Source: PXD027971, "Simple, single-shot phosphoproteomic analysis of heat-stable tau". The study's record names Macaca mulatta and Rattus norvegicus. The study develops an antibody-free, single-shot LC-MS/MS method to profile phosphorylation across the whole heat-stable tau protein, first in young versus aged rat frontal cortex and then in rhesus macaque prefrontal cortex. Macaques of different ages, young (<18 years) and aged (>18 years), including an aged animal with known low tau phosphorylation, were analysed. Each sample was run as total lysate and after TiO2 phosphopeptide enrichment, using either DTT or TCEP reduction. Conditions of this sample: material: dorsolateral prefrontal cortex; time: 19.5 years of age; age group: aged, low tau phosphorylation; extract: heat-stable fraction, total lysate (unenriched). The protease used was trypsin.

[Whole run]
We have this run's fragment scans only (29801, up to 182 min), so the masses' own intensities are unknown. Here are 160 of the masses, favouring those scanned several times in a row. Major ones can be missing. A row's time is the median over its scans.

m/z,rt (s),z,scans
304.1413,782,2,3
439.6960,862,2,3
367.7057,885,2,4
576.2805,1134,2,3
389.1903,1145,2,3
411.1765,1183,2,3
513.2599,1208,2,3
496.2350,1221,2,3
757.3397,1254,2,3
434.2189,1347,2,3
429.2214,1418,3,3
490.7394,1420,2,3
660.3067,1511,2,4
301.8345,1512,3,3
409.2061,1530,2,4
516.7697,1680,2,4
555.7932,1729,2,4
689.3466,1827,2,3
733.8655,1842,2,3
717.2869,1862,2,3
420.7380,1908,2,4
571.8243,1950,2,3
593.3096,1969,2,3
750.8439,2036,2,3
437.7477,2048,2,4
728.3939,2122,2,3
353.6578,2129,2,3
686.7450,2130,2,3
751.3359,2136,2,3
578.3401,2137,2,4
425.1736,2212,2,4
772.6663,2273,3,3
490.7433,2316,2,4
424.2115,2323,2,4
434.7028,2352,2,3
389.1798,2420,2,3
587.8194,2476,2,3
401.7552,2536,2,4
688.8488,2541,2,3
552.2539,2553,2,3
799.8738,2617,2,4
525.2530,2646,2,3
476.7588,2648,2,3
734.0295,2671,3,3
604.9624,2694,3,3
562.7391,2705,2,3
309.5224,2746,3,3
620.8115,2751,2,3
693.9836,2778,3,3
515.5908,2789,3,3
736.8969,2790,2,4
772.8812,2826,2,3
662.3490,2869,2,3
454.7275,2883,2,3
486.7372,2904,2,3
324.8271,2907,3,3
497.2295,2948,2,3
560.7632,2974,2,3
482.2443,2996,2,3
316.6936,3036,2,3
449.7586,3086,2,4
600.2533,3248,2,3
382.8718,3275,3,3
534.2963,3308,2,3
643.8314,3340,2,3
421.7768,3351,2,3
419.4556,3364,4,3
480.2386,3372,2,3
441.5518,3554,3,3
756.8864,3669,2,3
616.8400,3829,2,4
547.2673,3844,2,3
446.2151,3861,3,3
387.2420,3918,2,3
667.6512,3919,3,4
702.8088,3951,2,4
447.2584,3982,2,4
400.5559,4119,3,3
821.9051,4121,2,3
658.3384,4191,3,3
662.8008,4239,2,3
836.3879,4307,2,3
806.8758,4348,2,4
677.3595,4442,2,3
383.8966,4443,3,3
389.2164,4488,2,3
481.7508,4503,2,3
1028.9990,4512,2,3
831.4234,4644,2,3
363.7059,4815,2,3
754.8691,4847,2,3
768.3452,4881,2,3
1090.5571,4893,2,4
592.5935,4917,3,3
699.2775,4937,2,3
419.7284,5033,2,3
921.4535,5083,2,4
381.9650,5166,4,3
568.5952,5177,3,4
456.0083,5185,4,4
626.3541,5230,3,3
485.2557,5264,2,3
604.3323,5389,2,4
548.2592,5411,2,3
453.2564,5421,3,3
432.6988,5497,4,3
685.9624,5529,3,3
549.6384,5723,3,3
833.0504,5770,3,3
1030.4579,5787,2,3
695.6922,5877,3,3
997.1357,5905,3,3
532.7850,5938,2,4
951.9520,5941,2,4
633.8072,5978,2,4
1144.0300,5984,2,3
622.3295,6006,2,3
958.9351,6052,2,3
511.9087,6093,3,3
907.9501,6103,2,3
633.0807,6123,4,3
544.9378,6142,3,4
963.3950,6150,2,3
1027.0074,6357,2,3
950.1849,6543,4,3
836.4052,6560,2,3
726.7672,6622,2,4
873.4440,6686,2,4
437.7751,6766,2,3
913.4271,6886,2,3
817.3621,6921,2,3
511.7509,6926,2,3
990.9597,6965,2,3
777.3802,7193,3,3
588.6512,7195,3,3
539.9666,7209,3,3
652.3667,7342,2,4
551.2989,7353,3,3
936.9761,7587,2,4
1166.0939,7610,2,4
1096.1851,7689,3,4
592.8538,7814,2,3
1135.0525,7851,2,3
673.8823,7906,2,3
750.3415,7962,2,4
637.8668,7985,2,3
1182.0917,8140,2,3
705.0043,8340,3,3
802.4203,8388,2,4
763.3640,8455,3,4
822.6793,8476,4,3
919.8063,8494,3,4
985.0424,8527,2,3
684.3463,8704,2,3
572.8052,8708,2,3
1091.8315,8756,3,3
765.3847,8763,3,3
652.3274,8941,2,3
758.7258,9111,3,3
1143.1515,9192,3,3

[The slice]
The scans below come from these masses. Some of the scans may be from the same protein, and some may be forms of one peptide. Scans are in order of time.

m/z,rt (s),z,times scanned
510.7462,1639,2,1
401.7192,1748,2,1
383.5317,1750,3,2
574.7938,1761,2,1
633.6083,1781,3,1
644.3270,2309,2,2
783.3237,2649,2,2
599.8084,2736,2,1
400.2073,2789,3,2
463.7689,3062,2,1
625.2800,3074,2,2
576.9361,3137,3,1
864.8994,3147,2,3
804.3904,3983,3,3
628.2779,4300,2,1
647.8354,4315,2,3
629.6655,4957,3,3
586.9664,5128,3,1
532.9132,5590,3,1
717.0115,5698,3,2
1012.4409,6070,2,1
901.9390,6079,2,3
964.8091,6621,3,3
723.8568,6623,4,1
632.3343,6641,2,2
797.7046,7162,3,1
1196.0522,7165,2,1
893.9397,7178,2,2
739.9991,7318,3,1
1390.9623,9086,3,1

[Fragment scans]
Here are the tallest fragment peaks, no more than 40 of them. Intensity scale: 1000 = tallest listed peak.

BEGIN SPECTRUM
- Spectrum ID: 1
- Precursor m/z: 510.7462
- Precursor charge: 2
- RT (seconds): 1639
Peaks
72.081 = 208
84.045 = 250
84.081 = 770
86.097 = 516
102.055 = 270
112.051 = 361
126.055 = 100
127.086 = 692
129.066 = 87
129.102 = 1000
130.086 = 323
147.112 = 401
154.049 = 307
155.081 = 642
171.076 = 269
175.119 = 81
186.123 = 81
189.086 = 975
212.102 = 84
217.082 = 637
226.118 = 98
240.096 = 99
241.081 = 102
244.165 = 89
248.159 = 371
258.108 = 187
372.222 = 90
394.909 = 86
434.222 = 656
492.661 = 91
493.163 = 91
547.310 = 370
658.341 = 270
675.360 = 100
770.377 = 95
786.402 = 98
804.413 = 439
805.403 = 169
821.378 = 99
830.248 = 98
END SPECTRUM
Fragment matches:
84.045: immonium E-18
84.081: immonium K-17
86.097: immonium L/I
102.055: immonium E
129.102: y1-18
130.086: y1-17
147.112: y1
189.086: a2
217.082: b2
240.096: internal EQ-18
248.159: y2
258.108: internal EQ
434.222: y4
547.310: y5
658.341: y6-17
675.360: y6
786.402: y7-18
804.413: y7
Call: SEEQIGETK
Match probability: 99%

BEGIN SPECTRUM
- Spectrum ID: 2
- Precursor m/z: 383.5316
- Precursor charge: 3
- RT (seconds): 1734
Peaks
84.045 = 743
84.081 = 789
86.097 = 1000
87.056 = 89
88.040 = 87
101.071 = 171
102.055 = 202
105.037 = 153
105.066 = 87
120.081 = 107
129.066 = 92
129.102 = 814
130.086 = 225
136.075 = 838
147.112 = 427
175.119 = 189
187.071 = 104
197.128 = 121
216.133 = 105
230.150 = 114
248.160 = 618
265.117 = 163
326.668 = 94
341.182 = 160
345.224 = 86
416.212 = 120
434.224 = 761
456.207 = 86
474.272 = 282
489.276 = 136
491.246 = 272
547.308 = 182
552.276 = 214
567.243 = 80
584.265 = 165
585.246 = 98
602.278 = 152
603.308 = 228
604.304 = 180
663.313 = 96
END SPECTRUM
Against scan 1, the neutral mass is about 128.10 Da heavier. The peaks in common include scan 1's y1, y2, y4 and y5.
Fragment matches:
84.045: immonium E-18
84.081: immonium K-17
86.097: immonium L/I
101.071: immonium Q
102.055: immonium E
129.102: y1-18
130.086: y1-17
147.112: y1
216.133: b2
230.150: y2-18
248.160: y2
416.212: y4-18
434.224: y4
456.207: b4-18
547.308: y5
584.265: b5-18
585.246: b5-17
602.278: b5
Call: KSEEQIGETK
Match probability: 99%

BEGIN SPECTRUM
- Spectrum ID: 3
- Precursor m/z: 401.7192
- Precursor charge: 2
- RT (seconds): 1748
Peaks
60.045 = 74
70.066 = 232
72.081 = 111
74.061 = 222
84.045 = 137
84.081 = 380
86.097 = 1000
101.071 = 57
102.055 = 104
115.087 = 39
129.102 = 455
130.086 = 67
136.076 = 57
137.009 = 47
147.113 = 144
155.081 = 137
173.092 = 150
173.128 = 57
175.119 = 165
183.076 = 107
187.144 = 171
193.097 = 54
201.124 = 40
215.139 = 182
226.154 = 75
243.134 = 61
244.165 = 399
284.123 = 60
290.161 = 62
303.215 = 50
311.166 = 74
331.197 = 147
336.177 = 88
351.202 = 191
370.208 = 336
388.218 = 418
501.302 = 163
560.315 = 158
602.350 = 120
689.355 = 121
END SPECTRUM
Fragment matches:
60.045: immonium S
70.066: immonium P
74.061: immonium T
84.045: immonium E-18
84.081: immonium K-17
86.097: immonium L/I
102.055: a1
129.102: y1-18
130.086: y1-17
147.113: y1
173.092: a2
183.076: b2-18
187.144: internal TL-28
215.139: internal TL
226.154: y2-18
244.165: y2
284.123: b3-18
331.197: y3
370.208: y4-18
388.218: y4
501.302: y5
602.350: y6
Call: EATLGSPK
Match probability: 99%

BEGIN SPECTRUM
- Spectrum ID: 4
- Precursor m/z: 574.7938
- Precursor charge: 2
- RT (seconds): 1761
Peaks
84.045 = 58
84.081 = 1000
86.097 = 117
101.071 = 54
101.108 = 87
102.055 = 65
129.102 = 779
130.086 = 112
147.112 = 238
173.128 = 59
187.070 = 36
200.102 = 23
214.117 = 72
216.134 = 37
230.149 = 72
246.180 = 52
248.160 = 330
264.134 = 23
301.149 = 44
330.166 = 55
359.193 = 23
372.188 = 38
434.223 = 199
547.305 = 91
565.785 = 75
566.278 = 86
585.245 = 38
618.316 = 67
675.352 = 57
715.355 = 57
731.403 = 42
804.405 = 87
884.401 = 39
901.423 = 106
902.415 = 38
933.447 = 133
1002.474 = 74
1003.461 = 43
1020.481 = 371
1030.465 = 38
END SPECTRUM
The same neutral mass as scan 2, at another charge and at about the same time. Shared peaks include scan 2's b2, y1, y2, y4 and y5.
Fragment matches:
84.045: immonium E-18
84.081: immonium K-17
86.097: immonium L/I
101.071: immonium Q
101.108: a1
102.055: immonium E
129.102: y1-18
130.086: y1-17
147.112: y1
187.070: internal GE
216.134: b2
230.149: y2-18
248.160: y2
359.193: y3-18
434.223: y4
547.305: y5
565.785: prec-18^2
566.278: prec-17^2
585.245: b5-17
715.355: b6
804.405: y7
884.401: b8-17
901.423: b8
933.447: y8
1002.474: b9
1003.461: y9-17
1020.481: y9
Call: KSEEQIGETK
Match probability: 99%

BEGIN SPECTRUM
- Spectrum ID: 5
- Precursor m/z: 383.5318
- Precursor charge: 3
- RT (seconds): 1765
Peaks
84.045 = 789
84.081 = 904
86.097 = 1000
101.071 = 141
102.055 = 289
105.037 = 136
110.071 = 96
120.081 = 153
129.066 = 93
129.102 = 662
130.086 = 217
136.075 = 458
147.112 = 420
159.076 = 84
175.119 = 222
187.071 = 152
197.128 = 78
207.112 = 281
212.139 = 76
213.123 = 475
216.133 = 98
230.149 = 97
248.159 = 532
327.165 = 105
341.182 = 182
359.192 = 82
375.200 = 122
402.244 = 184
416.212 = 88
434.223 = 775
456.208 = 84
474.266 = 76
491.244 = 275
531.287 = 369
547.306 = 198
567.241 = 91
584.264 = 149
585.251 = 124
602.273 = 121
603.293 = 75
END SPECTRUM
The same neutral mass as scan 4, at another charge and at about the same time. Shared peaks include scan 4's b2, y1, y2, y4 and y5.
Fragment matches:
84.045: immonium E-18
84.081: immonium K-17
86.097: immonium L/I
101.071: immonium Q
102.055: immonium E
129.102: y1-18
130.086: y1-17
147.112: y1
216.133: b2
230.149: y2-18
248.159: y2
327.165: b3-18
359.192: y3-18
416.212: y4-18
434.223: y4
456.208: b4-18
547.306: y5
584.264: b5-18
585.251: b5-17
602.273: b5
Call: KSEEQIGETK
Match probability: 99%

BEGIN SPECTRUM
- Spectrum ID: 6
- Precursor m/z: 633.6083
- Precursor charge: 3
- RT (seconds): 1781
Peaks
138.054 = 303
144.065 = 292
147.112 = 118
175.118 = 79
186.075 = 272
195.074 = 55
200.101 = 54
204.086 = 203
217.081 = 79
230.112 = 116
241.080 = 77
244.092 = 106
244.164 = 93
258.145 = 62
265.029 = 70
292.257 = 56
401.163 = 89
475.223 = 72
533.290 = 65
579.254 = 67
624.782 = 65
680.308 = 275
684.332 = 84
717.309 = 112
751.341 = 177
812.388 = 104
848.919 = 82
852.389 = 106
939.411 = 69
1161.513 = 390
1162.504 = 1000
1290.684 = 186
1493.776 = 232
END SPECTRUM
Fragment matches:
147.112: y1
230.112: b2
579.254: y5
680.308: y6
751.341: y7
852.389: y8
939.411: y9
Call: TQADSEAQESTATSDETK
Match probability: 90%

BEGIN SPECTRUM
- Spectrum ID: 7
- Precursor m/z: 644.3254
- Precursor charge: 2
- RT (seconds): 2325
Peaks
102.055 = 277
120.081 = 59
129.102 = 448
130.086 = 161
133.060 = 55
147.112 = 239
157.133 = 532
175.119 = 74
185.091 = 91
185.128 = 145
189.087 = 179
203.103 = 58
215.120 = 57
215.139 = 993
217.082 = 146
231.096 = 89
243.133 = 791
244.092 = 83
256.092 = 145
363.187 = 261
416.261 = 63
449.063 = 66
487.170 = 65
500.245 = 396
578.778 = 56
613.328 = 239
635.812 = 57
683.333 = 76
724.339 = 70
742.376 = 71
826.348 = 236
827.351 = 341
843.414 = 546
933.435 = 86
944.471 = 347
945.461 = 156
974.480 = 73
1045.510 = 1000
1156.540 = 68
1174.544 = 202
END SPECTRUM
Fragment matches:
102.055: immonium E
129.102: y1-18
130.086: y1-17
147.112: y1
185.091: internal TT-18
189.087: internal SE-28
203.103: internal TT
215.139: a2
217.082: internal SE
231.096: internal ET
243.133: b2
363.187: y3
500.245: y4
578.778: y10-18^2
613.328: y5
635.812: prec-17^2
742.376: y6
843.414: y7
944.471: y8
1045.510: y9
1156.540: y10-18
1174.544: y10
Call: IETTTEIHSEK
Match probability: 99%

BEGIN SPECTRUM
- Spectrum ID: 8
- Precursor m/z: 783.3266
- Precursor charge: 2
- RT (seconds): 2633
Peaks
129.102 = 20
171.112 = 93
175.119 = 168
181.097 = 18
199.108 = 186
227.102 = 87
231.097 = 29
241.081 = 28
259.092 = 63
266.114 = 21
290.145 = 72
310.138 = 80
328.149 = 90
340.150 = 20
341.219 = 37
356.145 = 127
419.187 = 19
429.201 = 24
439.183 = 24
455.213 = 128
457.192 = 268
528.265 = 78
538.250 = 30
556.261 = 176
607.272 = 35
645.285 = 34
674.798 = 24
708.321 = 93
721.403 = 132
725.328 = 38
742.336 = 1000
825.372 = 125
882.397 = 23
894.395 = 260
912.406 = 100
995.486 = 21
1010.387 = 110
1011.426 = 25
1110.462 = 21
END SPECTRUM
Fragment matches:
171.112: a2
175.119: y1
181.097: b2-18
199.108: b2
227.102: internal PE
231.097: internal EE-28
241.081: internal EE-18
259.092: internal EE
290.145: y2
310.138: b3-18
328.149: b3
356.145: internal PEE
419.187: y3
429.201: a4
439.183: b4-18
455.213: internal PEEV
457.192: b4
528.265: a5
538.250: b5-18
556.261: b5
645.285: y5
742.336: y6
825.372: y7-98
912.406: y8-98
1010.387: y8
Call: TPEEVST[Phospho]PPEEDR
Match probability: 85%

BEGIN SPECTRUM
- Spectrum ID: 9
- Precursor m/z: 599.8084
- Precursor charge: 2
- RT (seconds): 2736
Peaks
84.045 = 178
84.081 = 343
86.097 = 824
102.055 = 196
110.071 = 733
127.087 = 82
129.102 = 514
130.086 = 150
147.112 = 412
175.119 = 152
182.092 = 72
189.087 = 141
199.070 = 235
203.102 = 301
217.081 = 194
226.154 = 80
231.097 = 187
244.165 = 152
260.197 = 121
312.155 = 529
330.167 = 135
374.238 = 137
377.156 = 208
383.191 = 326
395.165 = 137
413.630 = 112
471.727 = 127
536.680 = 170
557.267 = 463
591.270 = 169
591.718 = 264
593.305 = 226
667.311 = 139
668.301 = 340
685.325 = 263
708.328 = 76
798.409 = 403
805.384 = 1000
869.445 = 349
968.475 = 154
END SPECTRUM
Fragment matches:
84.045: immonium E-18
84.081: immonium K-17
86.097: immonium L/I
102.055: a1
110.071: immonium H
129.102: y1-18
130.086: y1-17
147.112: y1
189.087: a2
199.070: b2-18
217.081: b2
312.155: b3-18
330.167: b3
383.191: b4-18
557.267: y5
667.311: y6-18
668.301: y6-17
685.325: y6
798.409: y7
869.445: y8
Call: ESLALQGSHEK
Match probability: 99%
Probable co-eluting peptide: EQHPDMSVTR/2 at m/z 600.28, with y1 175.119, b3 395.165, y5 593.305, y6 708.328, y7 805.384

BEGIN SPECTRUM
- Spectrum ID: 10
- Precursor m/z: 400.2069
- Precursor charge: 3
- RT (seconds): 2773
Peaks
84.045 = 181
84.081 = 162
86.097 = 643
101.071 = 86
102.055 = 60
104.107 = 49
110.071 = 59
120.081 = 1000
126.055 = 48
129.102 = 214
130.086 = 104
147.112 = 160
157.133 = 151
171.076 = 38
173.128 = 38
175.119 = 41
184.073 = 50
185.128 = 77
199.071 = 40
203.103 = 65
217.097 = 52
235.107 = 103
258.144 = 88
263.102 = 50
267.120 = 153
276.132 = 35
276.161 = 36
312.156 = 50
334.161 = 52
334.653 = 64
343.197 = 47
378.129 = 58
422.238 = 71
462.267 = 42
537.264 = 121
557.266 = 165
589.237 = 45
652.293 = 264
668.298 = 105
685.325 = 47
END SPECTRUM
Same neutral mass as scan 9, in a different charge state. The peaks in common include scan 9's y1, y5 and y6.
Fragment matches:
84.045: immonium E-18
84.081: immonium K-17
86.097: immonium L/I
101.071: immonium Q
102.055: a1
110.071: immonium H
129.102: y1-18
130.086: y1-17
147.112: y1
199.071: b2-18
258.144: y2-18
312.156: b3-18
334.161: y6-18^2
334.653: y6-17^2
557.266: y5
668.298: y6-17
685.325: y6
Call: ESLALQGSHEK
Match probability: 90%

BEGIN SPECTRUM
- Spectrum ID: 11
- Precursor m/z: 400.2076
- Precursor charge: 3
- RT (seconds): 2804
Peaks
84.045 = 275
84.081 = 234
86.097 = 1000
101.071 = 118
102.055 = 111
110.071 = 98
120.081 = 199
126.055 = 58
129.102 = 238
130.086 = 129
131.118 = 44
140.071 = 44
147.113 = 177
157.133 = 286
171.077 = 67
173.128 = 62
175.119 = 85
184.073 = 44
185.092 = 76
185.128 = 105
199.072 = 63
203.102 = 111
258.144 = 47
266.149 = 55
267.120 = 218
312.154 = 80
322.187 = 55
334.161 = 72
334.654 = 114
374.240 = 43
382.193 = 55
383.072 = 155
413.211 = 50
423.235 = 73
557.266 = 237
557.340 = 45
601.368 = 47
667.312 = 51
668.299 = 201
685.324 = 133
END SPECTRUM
Same neutral mass as scan 9, at another charge. The peaks in common include that scan's y1, y5 and y6.
Fragment matches:
84.045: immonium E-18
84.081: immonium K-17
86.097: immonium L/I
101.071: immonium Q
102.055: a1
110.071: immonium H
129.102: y1-18
130.086: y1-17
147.113: y1
157.133: internal LA-28
185.128: internal LA
199.072: b2-18
258.144: y2-18
312.154: b3-18
334.161: y6-18^2
334.654: y6-17^2
413.211: y3
557.266: y5
667.312: y6-18
668.299: y6-17
685.324: y6
Call: ESLALQGSHEK
Match probability: 90%

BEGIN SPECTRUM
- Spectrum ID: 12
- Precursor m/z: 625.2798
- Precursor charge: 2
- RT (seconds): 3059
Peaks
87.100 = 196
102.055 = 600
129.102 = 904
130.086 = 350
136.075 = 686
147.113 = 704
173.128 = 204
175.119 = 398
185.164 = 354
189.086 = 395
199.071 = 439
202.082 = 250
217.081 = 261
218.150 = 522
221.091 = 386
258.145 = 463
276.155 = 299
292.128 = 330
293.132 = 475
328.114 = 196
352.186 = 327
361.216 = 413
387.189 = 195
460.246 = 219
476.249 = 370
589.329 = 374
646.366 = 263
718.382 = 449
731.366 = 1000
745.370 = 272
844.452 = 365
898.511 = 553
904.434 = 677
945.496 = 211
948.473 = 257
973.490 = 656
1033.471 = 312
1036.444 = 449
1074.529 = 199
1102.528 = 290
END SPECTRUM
Fragment matches:
102.055: immonium E
175.119: y1
189.086: a2
199.071: b2-18
217.081: b2
328.114: b3-18
361.216: y3
476.249: y4
589.329: y5
718.382: y6
904.434: y8
1033.471: y9
Call: DTEGEELDVSR
Match probability: 99%

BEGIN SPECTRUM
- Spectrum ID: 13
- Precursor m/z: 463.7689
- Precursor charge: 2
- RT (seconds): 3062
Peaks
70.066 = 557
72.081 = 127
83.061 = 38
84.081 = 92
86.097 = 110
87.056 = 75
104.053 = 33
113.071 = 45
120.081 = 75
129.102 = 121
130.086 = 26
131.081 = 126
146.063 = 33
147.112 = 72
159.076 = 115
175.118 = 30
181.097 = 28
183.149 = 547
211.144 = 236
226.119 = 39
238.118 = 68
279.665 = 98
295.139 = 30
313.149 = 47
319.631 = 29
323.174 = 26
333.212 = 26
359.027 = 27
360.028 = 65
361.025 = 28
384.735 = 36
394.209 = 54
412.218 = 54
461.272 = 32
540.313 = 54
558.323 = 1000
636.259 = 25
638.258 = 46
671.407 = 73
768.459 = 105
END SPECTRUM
Fragment matches:
70.066: immonium P
72.081: immonium V
84.081: immonium K-17
86.097: immonium L/I
129.102: y1-18
130.086: y1-17
131.081: a2
147.112: y1
159.076: b2
183.149: internal PL-28
211.144: internal PL
226.119: internal PGA
238.118: b3-18
279.665: y6^2
313.149: internal PGAS
333.212: y3
384.735: y8^2
412.218: internal PGASV
461.272: y5
540.313: y6-18
558.323: y6
671.407: y7
768.459: y8
Call: ASPLPGASVK
Match probability: 99%

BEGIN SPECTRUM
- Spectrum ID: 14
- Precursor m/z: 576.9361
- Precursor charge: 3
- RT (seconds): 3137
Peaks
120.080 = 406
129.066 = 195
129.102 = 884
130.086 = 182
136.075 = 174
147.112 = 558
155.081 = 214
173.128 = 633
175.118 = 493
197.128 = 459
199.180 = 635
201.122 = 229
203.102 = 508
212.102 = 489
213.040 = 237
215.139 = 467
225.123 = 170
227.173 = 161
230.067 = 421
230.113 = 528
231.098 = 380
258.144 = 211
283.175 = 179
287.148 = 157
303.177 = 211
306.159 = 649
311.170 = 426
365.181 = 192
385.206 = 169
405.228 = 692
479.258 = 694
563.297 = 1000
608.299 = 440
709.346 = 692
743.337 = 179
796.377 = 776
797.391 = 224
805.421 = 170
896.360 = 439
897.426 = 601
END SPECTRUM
Fragment matches:
120.080: immonium F
129.066: b2
129.102: y1-18
130.086: y1-17
147.112: y1
212.102: b3-18
230.113: b3
258.144: y2-17
311.170: b4-18
479.258: y4
608.299: y5
709.346: y6
796.377: y7
897.426: y8
Call: GATVTEGSETSTEGFQK
Match probability: 99%

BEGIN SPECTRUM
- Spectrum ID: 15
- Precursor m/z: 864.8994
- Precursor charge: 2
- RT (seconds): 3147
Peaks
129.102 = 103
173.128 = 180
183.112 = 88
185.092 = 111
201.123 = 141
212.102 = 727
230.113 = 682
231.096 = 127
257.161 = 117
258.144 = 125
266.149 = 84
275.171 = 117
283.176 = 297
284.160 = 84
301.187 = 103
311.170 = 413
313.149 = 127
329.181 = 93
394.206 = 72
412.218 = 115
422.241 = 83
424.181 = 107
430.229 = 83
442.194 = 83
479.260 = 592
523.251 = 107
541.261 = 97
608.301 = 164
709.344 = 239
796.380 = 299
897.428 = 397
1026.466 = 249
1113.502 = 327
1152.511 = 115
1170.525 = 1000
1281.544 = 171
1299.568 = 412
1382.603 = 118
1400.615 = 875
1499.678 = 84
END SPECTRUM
Same neutral mass as scan 14, in a different charge state and at about the same time. Shared peaks include that scan's b3, y4, y5, y6, y7 and y8.
Fragment matches:
129.102: y1-18
173.128: internal TV-28
183.112: internal TV-18
201.123: internal TV
212.102: b3-18
230.113: b3
231.096: internal TE
257.161: y2-18
258.144: y2-17
275.171: y2
301.187: a4
311.170: b4-18
329.181: b4
412.218: b5-18
422.241: y3
430.229: b5
479.260: y4
541.261: b6-18
608.301: y5
709.344: y6
796.380: y7
897.428: y8
1026.466: y9
1113.502: y10
1152.511: y11-18
1170.525: y11
1281.544: y12-18
1299.568: y12
1382.603: y13-18
1400.615: y13
1499.678: y14
Call: GATVTEGSETSTEGFQK
Match probability: 99%

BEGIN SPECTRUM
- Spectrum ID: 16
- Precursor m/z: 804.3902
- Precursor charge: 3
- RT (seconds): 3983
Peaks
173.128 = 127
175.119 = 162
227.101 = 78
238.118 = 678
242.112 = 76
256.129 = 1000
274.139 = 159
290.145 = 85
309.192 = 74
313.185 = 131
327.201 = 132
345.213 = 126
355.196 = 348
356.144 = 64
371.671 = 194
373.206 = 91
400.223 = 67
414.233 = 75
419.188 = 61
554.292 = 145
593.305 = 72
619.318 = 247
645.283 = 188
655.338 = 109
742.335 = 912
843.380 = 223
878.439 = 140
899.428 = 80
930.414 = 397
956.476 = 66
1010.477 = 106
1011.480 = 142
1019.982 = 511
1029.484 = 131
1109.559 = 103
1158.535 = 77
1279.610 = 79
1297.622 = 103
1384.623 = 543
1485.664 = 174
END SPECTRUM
Relative to scan 8, this peptide measures about 845.51 Da heavier. Recurring here: that scan's y1, y2, y3, y5 and y6.
Fragment matches:
175.119: y1
227.101: internal PE
242.112: internal PGS
256.129: b3-18
274.139: b3
290.145: y2
309.192: internal KTP-18
313.185: internal PSK
327.201: internal KTP
345.213: a4
355.196: b4-18
356.144: internal PEE
371.671: y6^2
373.206: b4
414.233: internal PSKT
419.188: y3
554.292: b12-17^2
645.283: y5
742.335: y6
843.380: y7
899.428: y16^2
930.414: y8
1011.480: y9-18
1019.982: y19^2
1029.484: y9
1158.535: y10
1384.623: y12
1485.664: y13
Call: ATTVPGSPSKTPEEVSTPPEEDR
Match probability: 99%

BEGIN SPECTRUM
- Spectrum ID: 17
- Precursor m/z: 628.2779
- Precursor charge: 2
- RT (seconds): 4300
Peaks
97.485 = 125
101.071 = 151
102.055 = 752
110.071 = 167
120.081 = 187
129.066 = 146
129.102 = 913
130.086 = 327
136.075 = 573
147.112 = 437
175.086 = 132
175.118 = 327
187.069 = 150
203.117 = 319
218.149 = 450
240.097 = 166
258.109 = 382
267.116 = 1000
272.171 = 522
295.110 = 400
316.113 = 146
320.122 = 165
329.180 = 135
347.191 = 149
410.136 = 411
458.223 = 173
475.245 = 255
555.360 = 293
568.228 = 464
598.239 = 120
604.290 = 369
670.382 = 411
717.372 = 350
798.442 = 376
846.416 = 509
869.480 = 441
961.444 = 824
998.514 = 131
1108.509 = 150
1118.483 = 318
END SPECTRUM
Fragment matches:
101.071: immonium Q
102.055: immonium E
120.081: immonium F
129.102: y1-18
130.086: y1-17
147.112: y1
218.149: y2
240.097: internal EQ-18
258.109: internal EQ
267.116: a2
295.110: b2
329.180: y3-18
347.191: y3
410.136: b3
458.223: y4-17
475.245: y4
604.290: y5
717.372: y6
846.416: y7
961.444: y8
1108.509: y9
Call: M[Oxidation]FDELEQEAK
Match probability: 99%

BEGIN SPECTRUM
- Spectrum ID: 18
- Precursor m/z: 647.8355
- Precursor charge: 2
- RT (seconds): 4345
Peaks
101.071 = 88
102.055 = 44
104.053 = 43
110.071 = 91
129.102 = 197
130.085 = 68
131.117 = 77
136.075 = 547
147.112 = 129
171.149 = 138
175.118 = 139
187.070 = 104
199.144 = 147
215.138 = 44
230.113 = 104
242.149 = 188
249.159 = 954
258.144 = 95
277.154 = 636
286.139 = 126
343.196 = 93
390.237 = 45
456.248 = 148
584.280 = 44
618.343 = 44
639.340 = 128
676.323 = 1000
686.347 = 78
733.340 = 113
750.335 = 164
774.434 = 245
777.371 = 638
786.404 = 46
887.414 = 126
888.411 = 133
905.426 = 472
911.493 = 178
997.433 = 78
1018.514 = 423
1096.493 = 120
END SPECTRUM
Fragment matches:
101.071: immonium Q
102.055: immonium E
136.075: immonium Y
175.118: y1
230.113: internal QT
242.149: internal LQ
249.159: a2
277.154: b2
343.196: internal LQT
390.237: b3
676.323: y6
777.371: y7
887.414: y8-18
888.411: y8-17
905.426: y8
1018.514: y9
Call: LYLQTPTSSER
Match probability: 99%
Probable co-eluting peptide: EGVVHGVATVAEK/2 at m/z 648.35, with y1 147.112, b2 187.070, b3 286.139, y6 618.343, y8 774.434, y9 911.493

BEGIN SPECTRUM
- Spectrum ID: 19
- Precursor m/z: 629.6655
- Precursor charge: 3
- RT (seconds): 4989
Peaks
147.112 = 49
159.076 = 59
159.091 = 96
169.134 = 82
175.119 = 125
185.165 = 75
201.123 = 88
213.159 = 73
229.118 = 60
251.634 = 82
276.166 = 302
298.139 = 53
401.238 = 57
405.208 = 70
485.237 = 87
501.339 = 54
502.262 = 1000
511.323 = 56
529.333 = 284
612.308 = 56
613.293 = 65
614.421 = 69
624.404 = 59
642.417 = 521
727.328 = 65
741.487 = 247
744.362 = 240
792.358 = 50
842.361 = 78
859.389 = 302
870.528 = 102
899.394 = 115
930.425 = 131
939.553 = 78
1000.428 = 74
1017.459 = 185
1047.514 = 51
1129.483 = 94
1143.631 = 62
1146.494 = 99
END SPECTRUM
Fragment matches:
159.076: internal SA
175.119: y1
185.165: internal LV-28
201.123: internal SL
213.159: internal LV
229.118: internal VE
251.634: y4^2
276.166: y2
401.238: internal TSLV
405.208: y3
485.237: y4-17
501.339: a5
502.262: y4
511.323: b5-18
529.333: b5
612.308: y5-18
613.293: y5-17
614.421: a6
624.404: b6-18
642.417: b6
741.487: b7
744.362: y6
842.361: y7-17
859.389: y7
870.528: b8
930.425: y8
939.553: b9-18
1000.428: y9-17
1017.459: y9
1129.483: y10-17
1143.631: b11
1146.494: y10
Call: KTSLVIVESADNQPETR
Match probability: 99%

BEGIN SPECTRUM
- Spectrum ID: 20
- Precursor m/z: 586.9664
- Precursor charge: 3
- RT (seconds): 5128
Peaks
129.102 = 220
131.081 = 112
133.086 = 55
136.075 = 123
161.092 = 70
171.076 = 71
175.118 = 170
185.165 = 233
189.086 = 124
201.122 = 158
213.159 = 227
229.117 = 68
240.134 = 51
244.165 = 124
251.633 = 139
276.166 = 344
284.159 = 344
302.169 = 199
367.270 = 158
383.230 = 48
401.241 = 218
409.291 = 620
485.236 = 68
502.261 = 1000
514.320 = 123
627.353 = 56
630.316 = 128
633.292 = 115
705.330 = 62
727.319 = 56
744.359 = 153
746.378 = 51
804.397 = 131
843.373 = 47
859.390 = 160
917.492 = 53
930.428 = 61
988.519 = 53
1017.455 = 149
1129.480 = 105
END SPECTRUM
Relative to scan 19, this peptide measures about 128.10 Da lighter. Recurring here: scan 19's y1, y2, y4, y4^2, y6, y7, y8 and y9. Moved by the same mass: scan 19's b5 to 401.241 (b4 here), b6 to 514.320 (b5 here).
Fragment matches:
161.092: a2
171.076: b2-18
175.118: y1
185.165: internal LV-28
189.086: b2
201.122: internal SL
213.159: internal LV
229.117: internal VE
251.633: y4^2
276.166: y2
284.159: b3-18
302.169: b3
383.230: b4-18
401.241: b4
485.236: y4-17
502.261: y4
514.320: b5
630.316: y5
744.359: y6
859.390: y7
930.428: y8
1017.455: y9
1129.480: y10-17
Call: TSLVIVESADNQPETR
Match probability: 99%

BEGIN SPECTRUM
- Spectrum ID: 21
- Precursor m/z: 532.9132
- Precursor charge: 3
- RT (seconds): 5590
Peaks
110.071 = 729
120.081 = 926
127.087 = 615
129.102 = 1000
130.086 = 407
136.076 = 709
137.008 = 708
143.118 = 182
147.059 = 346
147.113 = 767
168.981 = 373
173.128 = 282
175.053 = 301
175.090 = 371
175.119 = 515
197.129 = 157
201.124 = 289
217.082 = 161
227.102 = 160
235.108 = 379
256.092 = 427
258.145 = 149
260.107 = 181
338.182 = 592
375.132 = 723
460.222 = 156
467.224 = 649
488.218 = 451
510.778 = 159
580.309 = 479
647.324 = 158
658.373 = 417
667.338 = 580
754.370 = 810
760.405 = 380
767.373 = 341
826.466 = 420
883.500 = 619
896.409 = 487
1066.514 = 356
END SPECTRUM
Fragment matches:
136.076: immonium Y
175.119: y1
260.107: b2
338.182: y2
375.132: b3
460.222: a4
467.224: y3
488.218: b4
580.309: y4
667.338: y5
754.370: y6
Call: MQDLPEESSLEYR
Match probability: 99%

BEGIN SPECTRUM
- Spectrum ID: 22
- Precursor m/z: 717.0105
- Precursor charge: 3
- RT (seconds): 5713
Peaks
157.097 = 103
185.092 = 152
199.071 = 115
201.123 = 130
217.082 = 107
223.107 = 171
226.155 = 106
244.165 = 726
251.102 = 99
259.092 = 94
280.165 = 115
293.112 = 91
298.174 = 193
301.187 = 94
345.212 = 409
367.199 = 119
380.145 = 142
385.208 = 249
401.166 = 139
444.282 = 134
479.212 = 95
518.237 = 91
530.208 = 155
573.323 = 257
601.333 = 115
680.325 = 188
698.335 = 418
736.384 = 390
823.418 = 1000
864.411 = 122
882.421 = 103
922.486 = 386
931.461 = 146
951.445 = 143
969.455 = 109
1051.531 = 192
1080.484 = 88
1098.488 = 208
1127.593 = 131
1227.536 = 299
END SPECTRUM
Fragment matches:
157.097: a2
185.092: b2
199.071: internal DT-18
201.123: internal LS
217.082: internal DT
223.107: internal SY-28
226.155: y2-18
244.165: y2
251.102: internal SY
259.092: internal EE
280.165: b3-18
293.112: internal YE
298.174: b3
345.212: y3
367.199: b4-18
380.145: internal SYE
385.208: b4
401.166: internal SPDT
444.282: y4
479.212: internal EVSY
530.208: internal PSSEE
573.323: y5
680.325: b7-18
698.335: b7
736.384: y6
823.418: y7
864.411: b9-18
882.421: b9
922.486: y8
951.445: b10-18
969.455: b10
1051.531: y9
1080.484: b11-18
1098.488: b11
1227.536: b12
Call: SPLSPDTPSSEEVSYEVTPK
Match probability: 98%

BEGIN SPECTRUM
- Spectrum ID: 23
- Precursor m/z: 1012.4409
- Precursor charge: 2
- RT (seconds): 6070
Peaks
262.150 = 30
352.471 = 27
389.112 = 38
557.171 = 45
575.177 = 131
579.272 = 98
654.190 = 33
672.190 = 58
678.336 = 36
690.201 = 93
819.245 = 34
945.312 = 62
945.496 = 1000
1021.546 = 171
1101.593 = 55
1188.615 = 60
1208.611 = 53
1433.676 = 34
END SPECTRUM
Fragment matches:
262.150: y2
579.272: y5
678.336: y6
945.496: y9
1101.593: y11
1188.615: y12
Call: C[Carbamidomethyl]TGSGEDESGVPGLVTSESR
Match probability: 90%

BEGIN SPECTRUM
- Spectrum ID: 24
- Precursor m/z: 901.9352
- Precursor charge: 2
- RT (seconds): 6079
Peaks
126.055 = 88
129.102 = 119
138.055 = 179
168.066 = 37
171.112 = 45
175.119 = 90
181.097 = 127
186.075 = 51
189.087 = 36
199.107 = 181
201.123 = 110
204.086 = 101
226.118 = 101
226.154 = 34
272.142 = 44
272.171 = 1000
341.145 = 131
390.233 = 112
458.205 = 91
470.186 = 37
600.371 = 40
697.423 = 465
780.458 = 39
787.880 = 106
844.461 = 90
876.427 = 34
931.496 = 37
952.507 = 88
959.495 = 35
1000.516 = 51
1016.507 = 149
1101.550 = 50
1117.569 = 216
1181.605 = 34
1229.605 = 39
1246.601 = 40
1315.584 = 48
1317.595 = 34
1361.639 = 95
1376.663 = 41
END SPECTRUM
Fragment matches:
129.102: y1-18
201.123: a2
390.233: y4
458.205: internal PTMQ
600.371: y6
697.423: y7
780.458: y8-64
787.880: y15^2
844.461: y8
952.507: y10-64
959.495: y9
1016.507: y10
1117.569: y11
1376.663: y13
Call: DLPTMQTGDM[Oxidation]PPLSGVK
Match probability: 98%

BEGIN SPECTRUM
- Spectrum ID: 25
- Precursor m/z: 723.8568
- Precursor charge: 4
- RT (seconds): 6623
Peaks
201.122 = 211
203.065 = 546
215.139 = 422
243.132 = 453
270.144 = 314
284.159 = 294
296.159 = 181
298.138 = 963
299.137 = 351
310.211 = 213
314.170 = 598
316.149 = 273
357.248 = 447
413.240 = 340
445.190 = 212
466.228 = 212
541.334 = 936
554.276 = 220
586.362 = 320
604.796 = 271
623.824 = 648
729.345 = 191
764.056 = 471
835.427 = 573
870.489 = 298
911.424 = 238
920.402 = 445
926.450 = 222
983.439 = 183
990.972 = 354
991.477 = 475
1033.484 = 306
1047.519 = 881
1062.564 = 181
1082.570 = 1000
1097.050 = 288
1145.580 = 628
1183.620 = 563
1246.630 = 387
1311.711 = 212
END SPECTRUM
Fragment matches:
201.122: internal SL
203.065: b2
215.139: internal LE-28
243.132: internal LE
284.159: internal SPV
296.159: internal LEA-18
298.138: b3-18
310.211: internal PVL
314.170: internal LEA
316.149: b3
357.248: y3
445.190: b4
541.334: y5
764.056: y21^3
870.489: y8
926.450: y17^2
990.972: y18^2
991.477: y18^2 13C
1047.519: y19^2
1082.570: y10
1097.050: y20^2
1145.580: y21^2
1183.620: y11
1311.711: y12
Call: DSLEASPVLEDNSSHKTPDSLEPSPLK
Match probability: 99%

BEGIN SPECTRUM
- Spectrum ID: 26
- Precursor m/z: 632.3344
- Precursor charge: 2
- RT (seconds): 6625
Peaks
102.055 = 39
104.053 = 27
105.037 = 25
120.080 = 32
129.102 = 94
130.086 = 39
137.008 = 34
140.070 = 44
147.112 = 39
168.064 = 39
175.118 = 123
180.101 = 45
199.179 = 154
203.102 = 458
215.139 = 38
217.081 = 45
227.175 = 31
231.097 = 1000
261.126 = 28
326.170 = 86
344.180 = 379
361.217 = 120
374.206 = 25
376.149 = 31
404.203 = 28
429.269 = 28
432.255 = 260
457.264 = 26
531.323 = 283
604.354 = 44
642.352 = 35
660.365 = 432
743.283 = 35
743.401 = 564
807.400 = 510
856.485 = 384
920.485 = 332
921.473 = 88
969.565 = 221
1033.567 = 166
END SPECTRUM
Fragment matches:
102.055: immonium E
104.053: immonium M
175.118: y1
199.179: internal LL-28
203.102: a2
227.175: internal LL
231.097: b2
261.126: internal LM[Oxidation]
326.170: b3-18
344.180: b3
361.217: y3
374.206: internal LLM[Oxidation]
376.149: internal M[Oxidation]EV
404.203: y7^2
429.269: a4
432.255: y4
457.264: b4
531.323: y5
642.352: y6-18
660.365: y6
743.401: y7-64
807.400: y7
856.485: y8-64
920.485: y8
969.565: y9-64
1033.567: y9
Call: TELLM[Oxidation]EVASVR
Match probability: 99%

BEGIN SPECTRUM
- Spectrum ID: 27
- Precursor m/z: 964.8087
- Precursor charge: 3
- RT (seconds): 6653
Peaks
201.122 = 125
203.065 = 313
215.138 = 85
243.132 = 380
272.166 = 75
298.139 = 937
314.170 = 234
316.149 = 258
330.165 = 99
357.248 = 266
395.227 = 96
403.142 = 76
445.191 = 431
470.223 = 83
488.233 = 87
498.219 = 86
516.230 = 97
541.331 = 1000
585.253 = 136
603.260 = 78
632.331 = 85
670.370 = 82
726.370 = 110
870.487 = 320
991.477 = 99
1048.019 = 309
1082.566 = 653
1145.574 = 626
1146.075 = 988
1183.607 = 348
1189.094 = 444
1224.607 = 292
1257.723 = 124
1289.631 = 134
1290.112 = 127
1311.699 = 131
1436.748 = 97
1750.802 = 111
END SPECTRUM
The same neutral mass as scan 25, in a different charge state and at about the same time. Shared peaks include scan 25's b4, y3, y5, y8, y10, y11, y12 and y21^2.
Fragment matches:
201.122: internal SL
203.065: b2
215.138: internal LE-28
243.132: internal LE
298.139: b3-18
314.170: internal LEA
316.149: b3
330.165: internal SLE
357.248: y3
395.227: internal PSPL
445.191: b4
488.233: a5
498.219: b5-18
516.230: b5
541.331: y5
585.253: b6-18
603.260: b6
670.370: y6
870.487: y8
1082.566: y10
1145.574: y21^2
1146.075: y21^2 13C
1183.607: y11
1189.094: y22^2
1224.607: y23^2
1311.699: y12
Call: DSLEASPVLEDNSSHKTPDSLEPSPLK
Match probability: 90%

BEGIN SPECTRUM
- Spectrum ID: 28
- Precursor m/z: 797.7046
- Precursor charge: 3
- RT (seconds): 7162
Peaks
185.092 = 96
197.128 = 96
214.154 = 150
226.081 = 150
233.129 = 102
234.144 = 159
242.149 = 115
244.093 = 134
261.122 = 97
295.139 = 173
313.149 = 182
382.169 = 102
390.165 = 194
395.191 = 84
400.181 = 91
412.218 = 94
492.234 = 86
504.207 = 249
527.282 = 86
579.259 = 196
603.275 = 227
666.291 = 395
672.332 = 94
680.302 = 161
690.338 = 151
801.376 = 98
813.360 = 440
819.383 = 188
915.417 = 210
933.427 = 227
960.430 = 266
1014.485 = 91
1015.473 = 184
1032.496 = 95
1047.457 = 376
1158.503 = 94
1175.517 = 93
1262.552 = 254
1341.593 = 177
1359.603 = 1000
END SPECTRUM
Fragment matches:
185.092: internal SP
197.128: internal VP
214.154: a2
226.081: internal EN-18
233.129: internal PY-28
234.144: y2
242.149: b2
244.093: internal EN
261.122: internal PY
295.139: internal PSQ-18
313.149: internal PSQ
390.165: internal PYE
400.181: internal PSQS
412.218: b4-18
492.234: y4
504.207: internal PYEN
527.282: b5
579.259: y5
603.275: internal PYENV
666.291: y6
672.332: b6-18
680.302: y12^2
690.338: b6
801.376: b7-18
813.360: y7
819.383: b7
915.417: b8-18
933.427: b8
960.430: y8
1014.485: b9-18
1015.473: b9-17
1032.496: b9
1047.457: y9
1158.503: y10-17
1175.517: y10
1262.552: y11
1341.593: y12-18
1359.603: y12
Call: QITSPYENVPSQSFFSSEESK
Match probability: 99%

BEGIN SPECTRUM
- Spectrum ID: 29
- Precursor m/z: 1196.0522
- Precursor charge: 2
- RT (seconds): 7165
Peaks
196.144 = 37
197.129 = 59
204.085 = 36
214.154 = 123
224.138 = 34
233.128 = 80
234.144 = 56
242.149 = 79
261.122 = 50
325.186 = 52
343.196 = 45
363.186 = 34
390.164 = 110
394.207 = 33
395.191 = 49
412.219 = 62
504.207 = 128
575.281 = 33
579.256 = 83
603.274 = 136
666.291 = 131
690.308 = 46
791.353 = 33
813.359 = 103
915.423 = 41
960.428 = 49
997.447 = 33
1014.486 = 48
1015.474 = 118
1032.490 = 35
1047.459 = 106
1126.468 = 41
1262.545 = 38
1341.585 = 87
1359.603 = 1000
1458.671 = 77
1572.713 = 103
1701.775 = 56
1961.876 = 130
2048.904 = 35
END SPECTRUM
The same neutral mass as scan 28, at another charge and at about the same time. Recurring here: that scan's y2, y5, y6, y7, y8, y9, y11 and y12.
Fragment matches:
197.129: internal VP
214.154: a2
224.138: b2-18
233.128: internal PY-28
234.144: y2
242.149: b2
261.122: internal PY
325.186: b3-18
343.196: b3
363.186: y3
390.164: internal PYE
412.219: b4-18
504.207: internal PYEN
579.256: y5
603.274: internal PYENV
666.291: y6
813.359: y7
915.423: b8-18
960.428: y8
1014.486: b9-18
1015.474: b9-17
1032.490: b9
1047.459: y9
1262.545: y11
1341.585: y12-18
1359.603: y12
1458.671: y13
1572.713: y14
1961.876: y17
2048.904: y18
Call: QITSPYENVPSQSFFSSEESK
Match probability: 99%

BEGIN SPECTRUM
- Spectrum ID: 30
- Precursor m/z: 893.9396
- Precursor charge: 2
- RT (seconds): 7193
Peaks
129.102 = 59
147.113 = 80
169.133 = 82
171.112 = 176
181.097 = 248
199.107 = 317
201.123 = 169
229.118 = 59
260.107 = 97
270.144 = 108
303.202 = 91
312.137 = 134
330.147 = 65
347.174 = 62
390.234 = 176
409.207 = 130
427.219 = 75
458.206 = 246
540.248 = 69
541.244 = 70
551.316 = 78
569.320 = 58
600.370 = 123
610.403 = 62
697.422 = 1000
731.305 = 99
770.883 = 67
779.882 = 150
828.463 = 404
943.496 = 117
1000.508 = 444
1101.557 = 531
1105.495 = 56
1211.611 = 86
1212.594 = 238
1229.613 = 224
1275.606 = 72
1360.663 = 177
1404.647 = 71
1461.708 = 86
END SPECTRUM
Against scan 24, the neutral mass is about 15.99 Da lighter. Shared peaks include scan 24's y4, y6 and y7. Moved by the same mass: that scan's y8 to 828.463, y9 to 943.496, y10 to 1000.508, y11 to 1101.557, y13 to 1360.663.
Fragment matches:
129.102: y1-18
147.113: y1
201.123: a2
229.118: b2
260.107: internal MQ
303.202: y3
312.137: internal PTM-18
330.147: internal PTM
390.234: y4
409.207: b4-18
427.219: b4
458.206: internal PTMQ
540.248: b5-18
551.316: internal PPLSGV
600.370: y6
697.422: y7
770.883: y15-18^2
779.882: y15^2
828.463: y8
943.496: y9
1000.508: y10
1101.557: y11
1211.611: y12-18
1212.594: y12-17
1229.613: y12
1360.663: y13
1461.708: y14
Call: DLPTMQTGDMPPLSGVK
Match probability: 99%
Probable co-eluting peptide: TPAIEGLTEAEEEELR/2 at m/z 893.94, with b2 199.107, b3 270.144, y9 1105.495, y11 1275.606, y12 1404.647

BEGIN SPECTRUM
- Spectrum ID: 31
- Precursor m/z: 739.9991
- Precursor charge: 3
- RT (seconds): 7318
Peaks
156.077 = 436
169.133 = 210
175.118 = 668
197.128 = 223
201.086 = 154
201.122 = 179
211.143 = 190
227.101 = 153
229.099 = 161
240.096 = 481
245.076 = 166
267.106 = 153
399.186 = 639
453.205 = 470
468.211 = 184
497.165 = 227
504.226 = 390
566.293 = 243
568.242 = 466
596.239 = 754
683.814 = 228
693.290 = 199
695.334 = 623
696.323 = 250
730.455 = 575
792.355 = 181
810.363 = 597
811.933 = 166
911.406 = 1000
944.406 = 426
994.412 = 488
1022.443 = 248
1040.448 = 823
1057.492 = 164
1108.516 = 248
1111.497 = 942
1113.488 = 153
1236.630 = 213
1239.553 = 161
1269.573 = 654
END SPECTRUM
Fragment matches:
169.133: internal VP-28
175.118: y1
197.128: internal VP
201.086: internal AE
245.076: internal DE
399.186: internal PVSD
453.205: y3
497.165: b4
566.293: y4
568.242: a5
596.239: b5
693.290: b6
695.334: y5
792.355: b7
810.363: y6
911.406: y7
994.412: b9
1022.443: y8-18
1040.448: y8
1111.497: y9
Call: FSM[Oxidation]DVPVSDLAETDEIYDR
Match probability: 99%

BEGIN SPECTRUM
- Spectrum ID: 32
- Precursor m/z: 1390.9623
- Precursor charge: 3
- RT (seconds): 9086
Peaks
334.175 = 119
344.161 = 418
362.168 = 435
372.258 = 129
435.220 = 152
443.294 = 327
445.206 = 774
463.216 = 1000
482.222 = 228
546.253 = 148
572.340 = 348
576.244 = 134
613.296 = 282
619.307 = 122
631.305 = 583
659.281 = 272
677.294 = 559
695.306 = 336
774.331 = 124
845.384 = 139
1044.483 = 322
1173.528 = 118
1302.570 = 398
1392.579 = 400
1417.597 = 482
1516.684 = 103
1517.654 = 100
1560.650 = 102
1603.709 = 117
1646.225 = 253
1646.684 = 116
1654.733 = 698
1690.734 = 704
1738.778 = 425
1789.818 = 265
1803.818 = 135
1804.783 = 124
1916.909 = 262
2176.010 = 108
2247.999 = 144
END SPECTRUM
Fragment matches:
344.161: internal PTY-18
362.168: internal PTY
372.258: y3
443.294: y4
463.216: internal PTYT
482.222: internal PPSAE
572.340: y5
576.244: b5-18
631.305: internal PTYTPA
677.294: b6-18
695.306: b6
845.384: b8-18
1044.483: y9
1173.528: y10
1302.570: y11
1417.597: y12
1516.684: y13
1603.709: y14
1646.225: y30-17^2
1654.733: y30^2
1690.734: y15
1738.778: y32^2
1803.818: y16
1916.909: y17
2247.999: y20
Call: TMPTYTPAPPSAEYESSLSEDLLSSVDEENNEDEAKPK
Match probability: 90%

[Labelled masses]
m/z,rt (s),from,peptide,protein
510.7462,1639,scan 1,SEEQIGETK,ANK2
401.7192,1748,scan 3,EATLGSPK,ANK2
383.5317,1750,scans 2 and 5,KSEEQIGETK,ANK2
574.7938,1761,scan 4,KSEEQIGETK,ANK2
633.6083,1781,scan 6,TQADSEAQESTATSDETK,ANK2
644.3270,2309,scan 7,IETTTEIHSEK,ANK2
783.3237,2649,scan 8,TPEEVST[Phospho]PPEEDR,ANK2
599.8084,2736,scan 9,ESLALQGSHEK,ANK2
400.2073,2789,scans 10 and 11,ESLALQGSHEK,ANK2
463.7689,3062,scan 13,ASPLPGASVK,ANK2
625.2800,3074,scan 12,DTEGEELDVSR,ANK2
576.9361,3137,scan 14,GATVTEGSETSTEGFQK,ANK2
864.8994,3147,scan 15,GATVTEGSETSTEGFQK,ANK2
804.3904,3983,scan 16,ATTVPGSPSKTPEEVSTPPEEDR,ANK2
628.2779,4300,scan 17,M[Oxidation]FDELEQEAK,ANK2
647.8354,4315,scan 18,LYLQTPTSSER,ANK2
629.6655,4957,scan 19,KTSLVIVESADNQPETR,ANK2
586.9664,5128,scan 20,TSLVIVESADNQPETR,ANK2
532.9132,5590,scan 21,MQDLPEESSLEYR,ANK2
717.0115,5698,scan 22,SPLSPDTPSSEEVSYEVTPK,ANK2
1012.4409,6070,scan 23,C[Carbamidomethyl]TGSGEDESGVPGLVTSESR,ANK2
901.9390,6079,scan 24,DLPTMQTGDM[Oxidation]PPLSGVK,ANK2
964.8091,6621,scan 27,DSLEASPVLEDNSSHKTPDSLEPSPLK,ANK2
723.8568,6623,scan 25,DSLEASPVLEDNSSHKTPDSLEPSPLK,ANK2
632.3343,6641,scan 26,TELLM[Oxidation]EVASVR,ANK2
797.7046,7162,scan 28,QITSPYENVPSQSFFSSEESK,ANK2
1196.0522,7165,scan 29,QITSPYENVPSQSFFSSEESK,ANK2
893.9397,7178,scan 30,DLPTMQTGDMPPLSGVK,ANK2
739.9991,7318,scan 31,FSM[Oxidation]DVPVSDLAETDEIYDR,ANK2
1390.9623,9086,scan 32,TMPTYTPAPPSAEYESSLSEDLLSSVDEENNEDEAKPK,ANK2

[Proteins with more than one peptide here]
- Scans 1, 2, 3, 4, 5, 6, 7, 8, 9, 10, 11, 12, 13, 14, 15, 16, 17, 18, 19, 20, 21, 22, 23, 24, 25, 26, 27, 28, 29, 30, 31 and 32: 24 peptides of Ankyrin 2 (ANK2, F7H4E8). These scans cover residues 2249-2258, 2263-2273, 2289-2313, 2359-2386, 2431-2457, 2492-2502, 2530-2549, 2593-2602, 2635-2654, 2806-2827, 2900-2939, 3220-3236, 3304-3341, 3753-3765, 3783-3816 and 3839-3855 of its 4045 residues.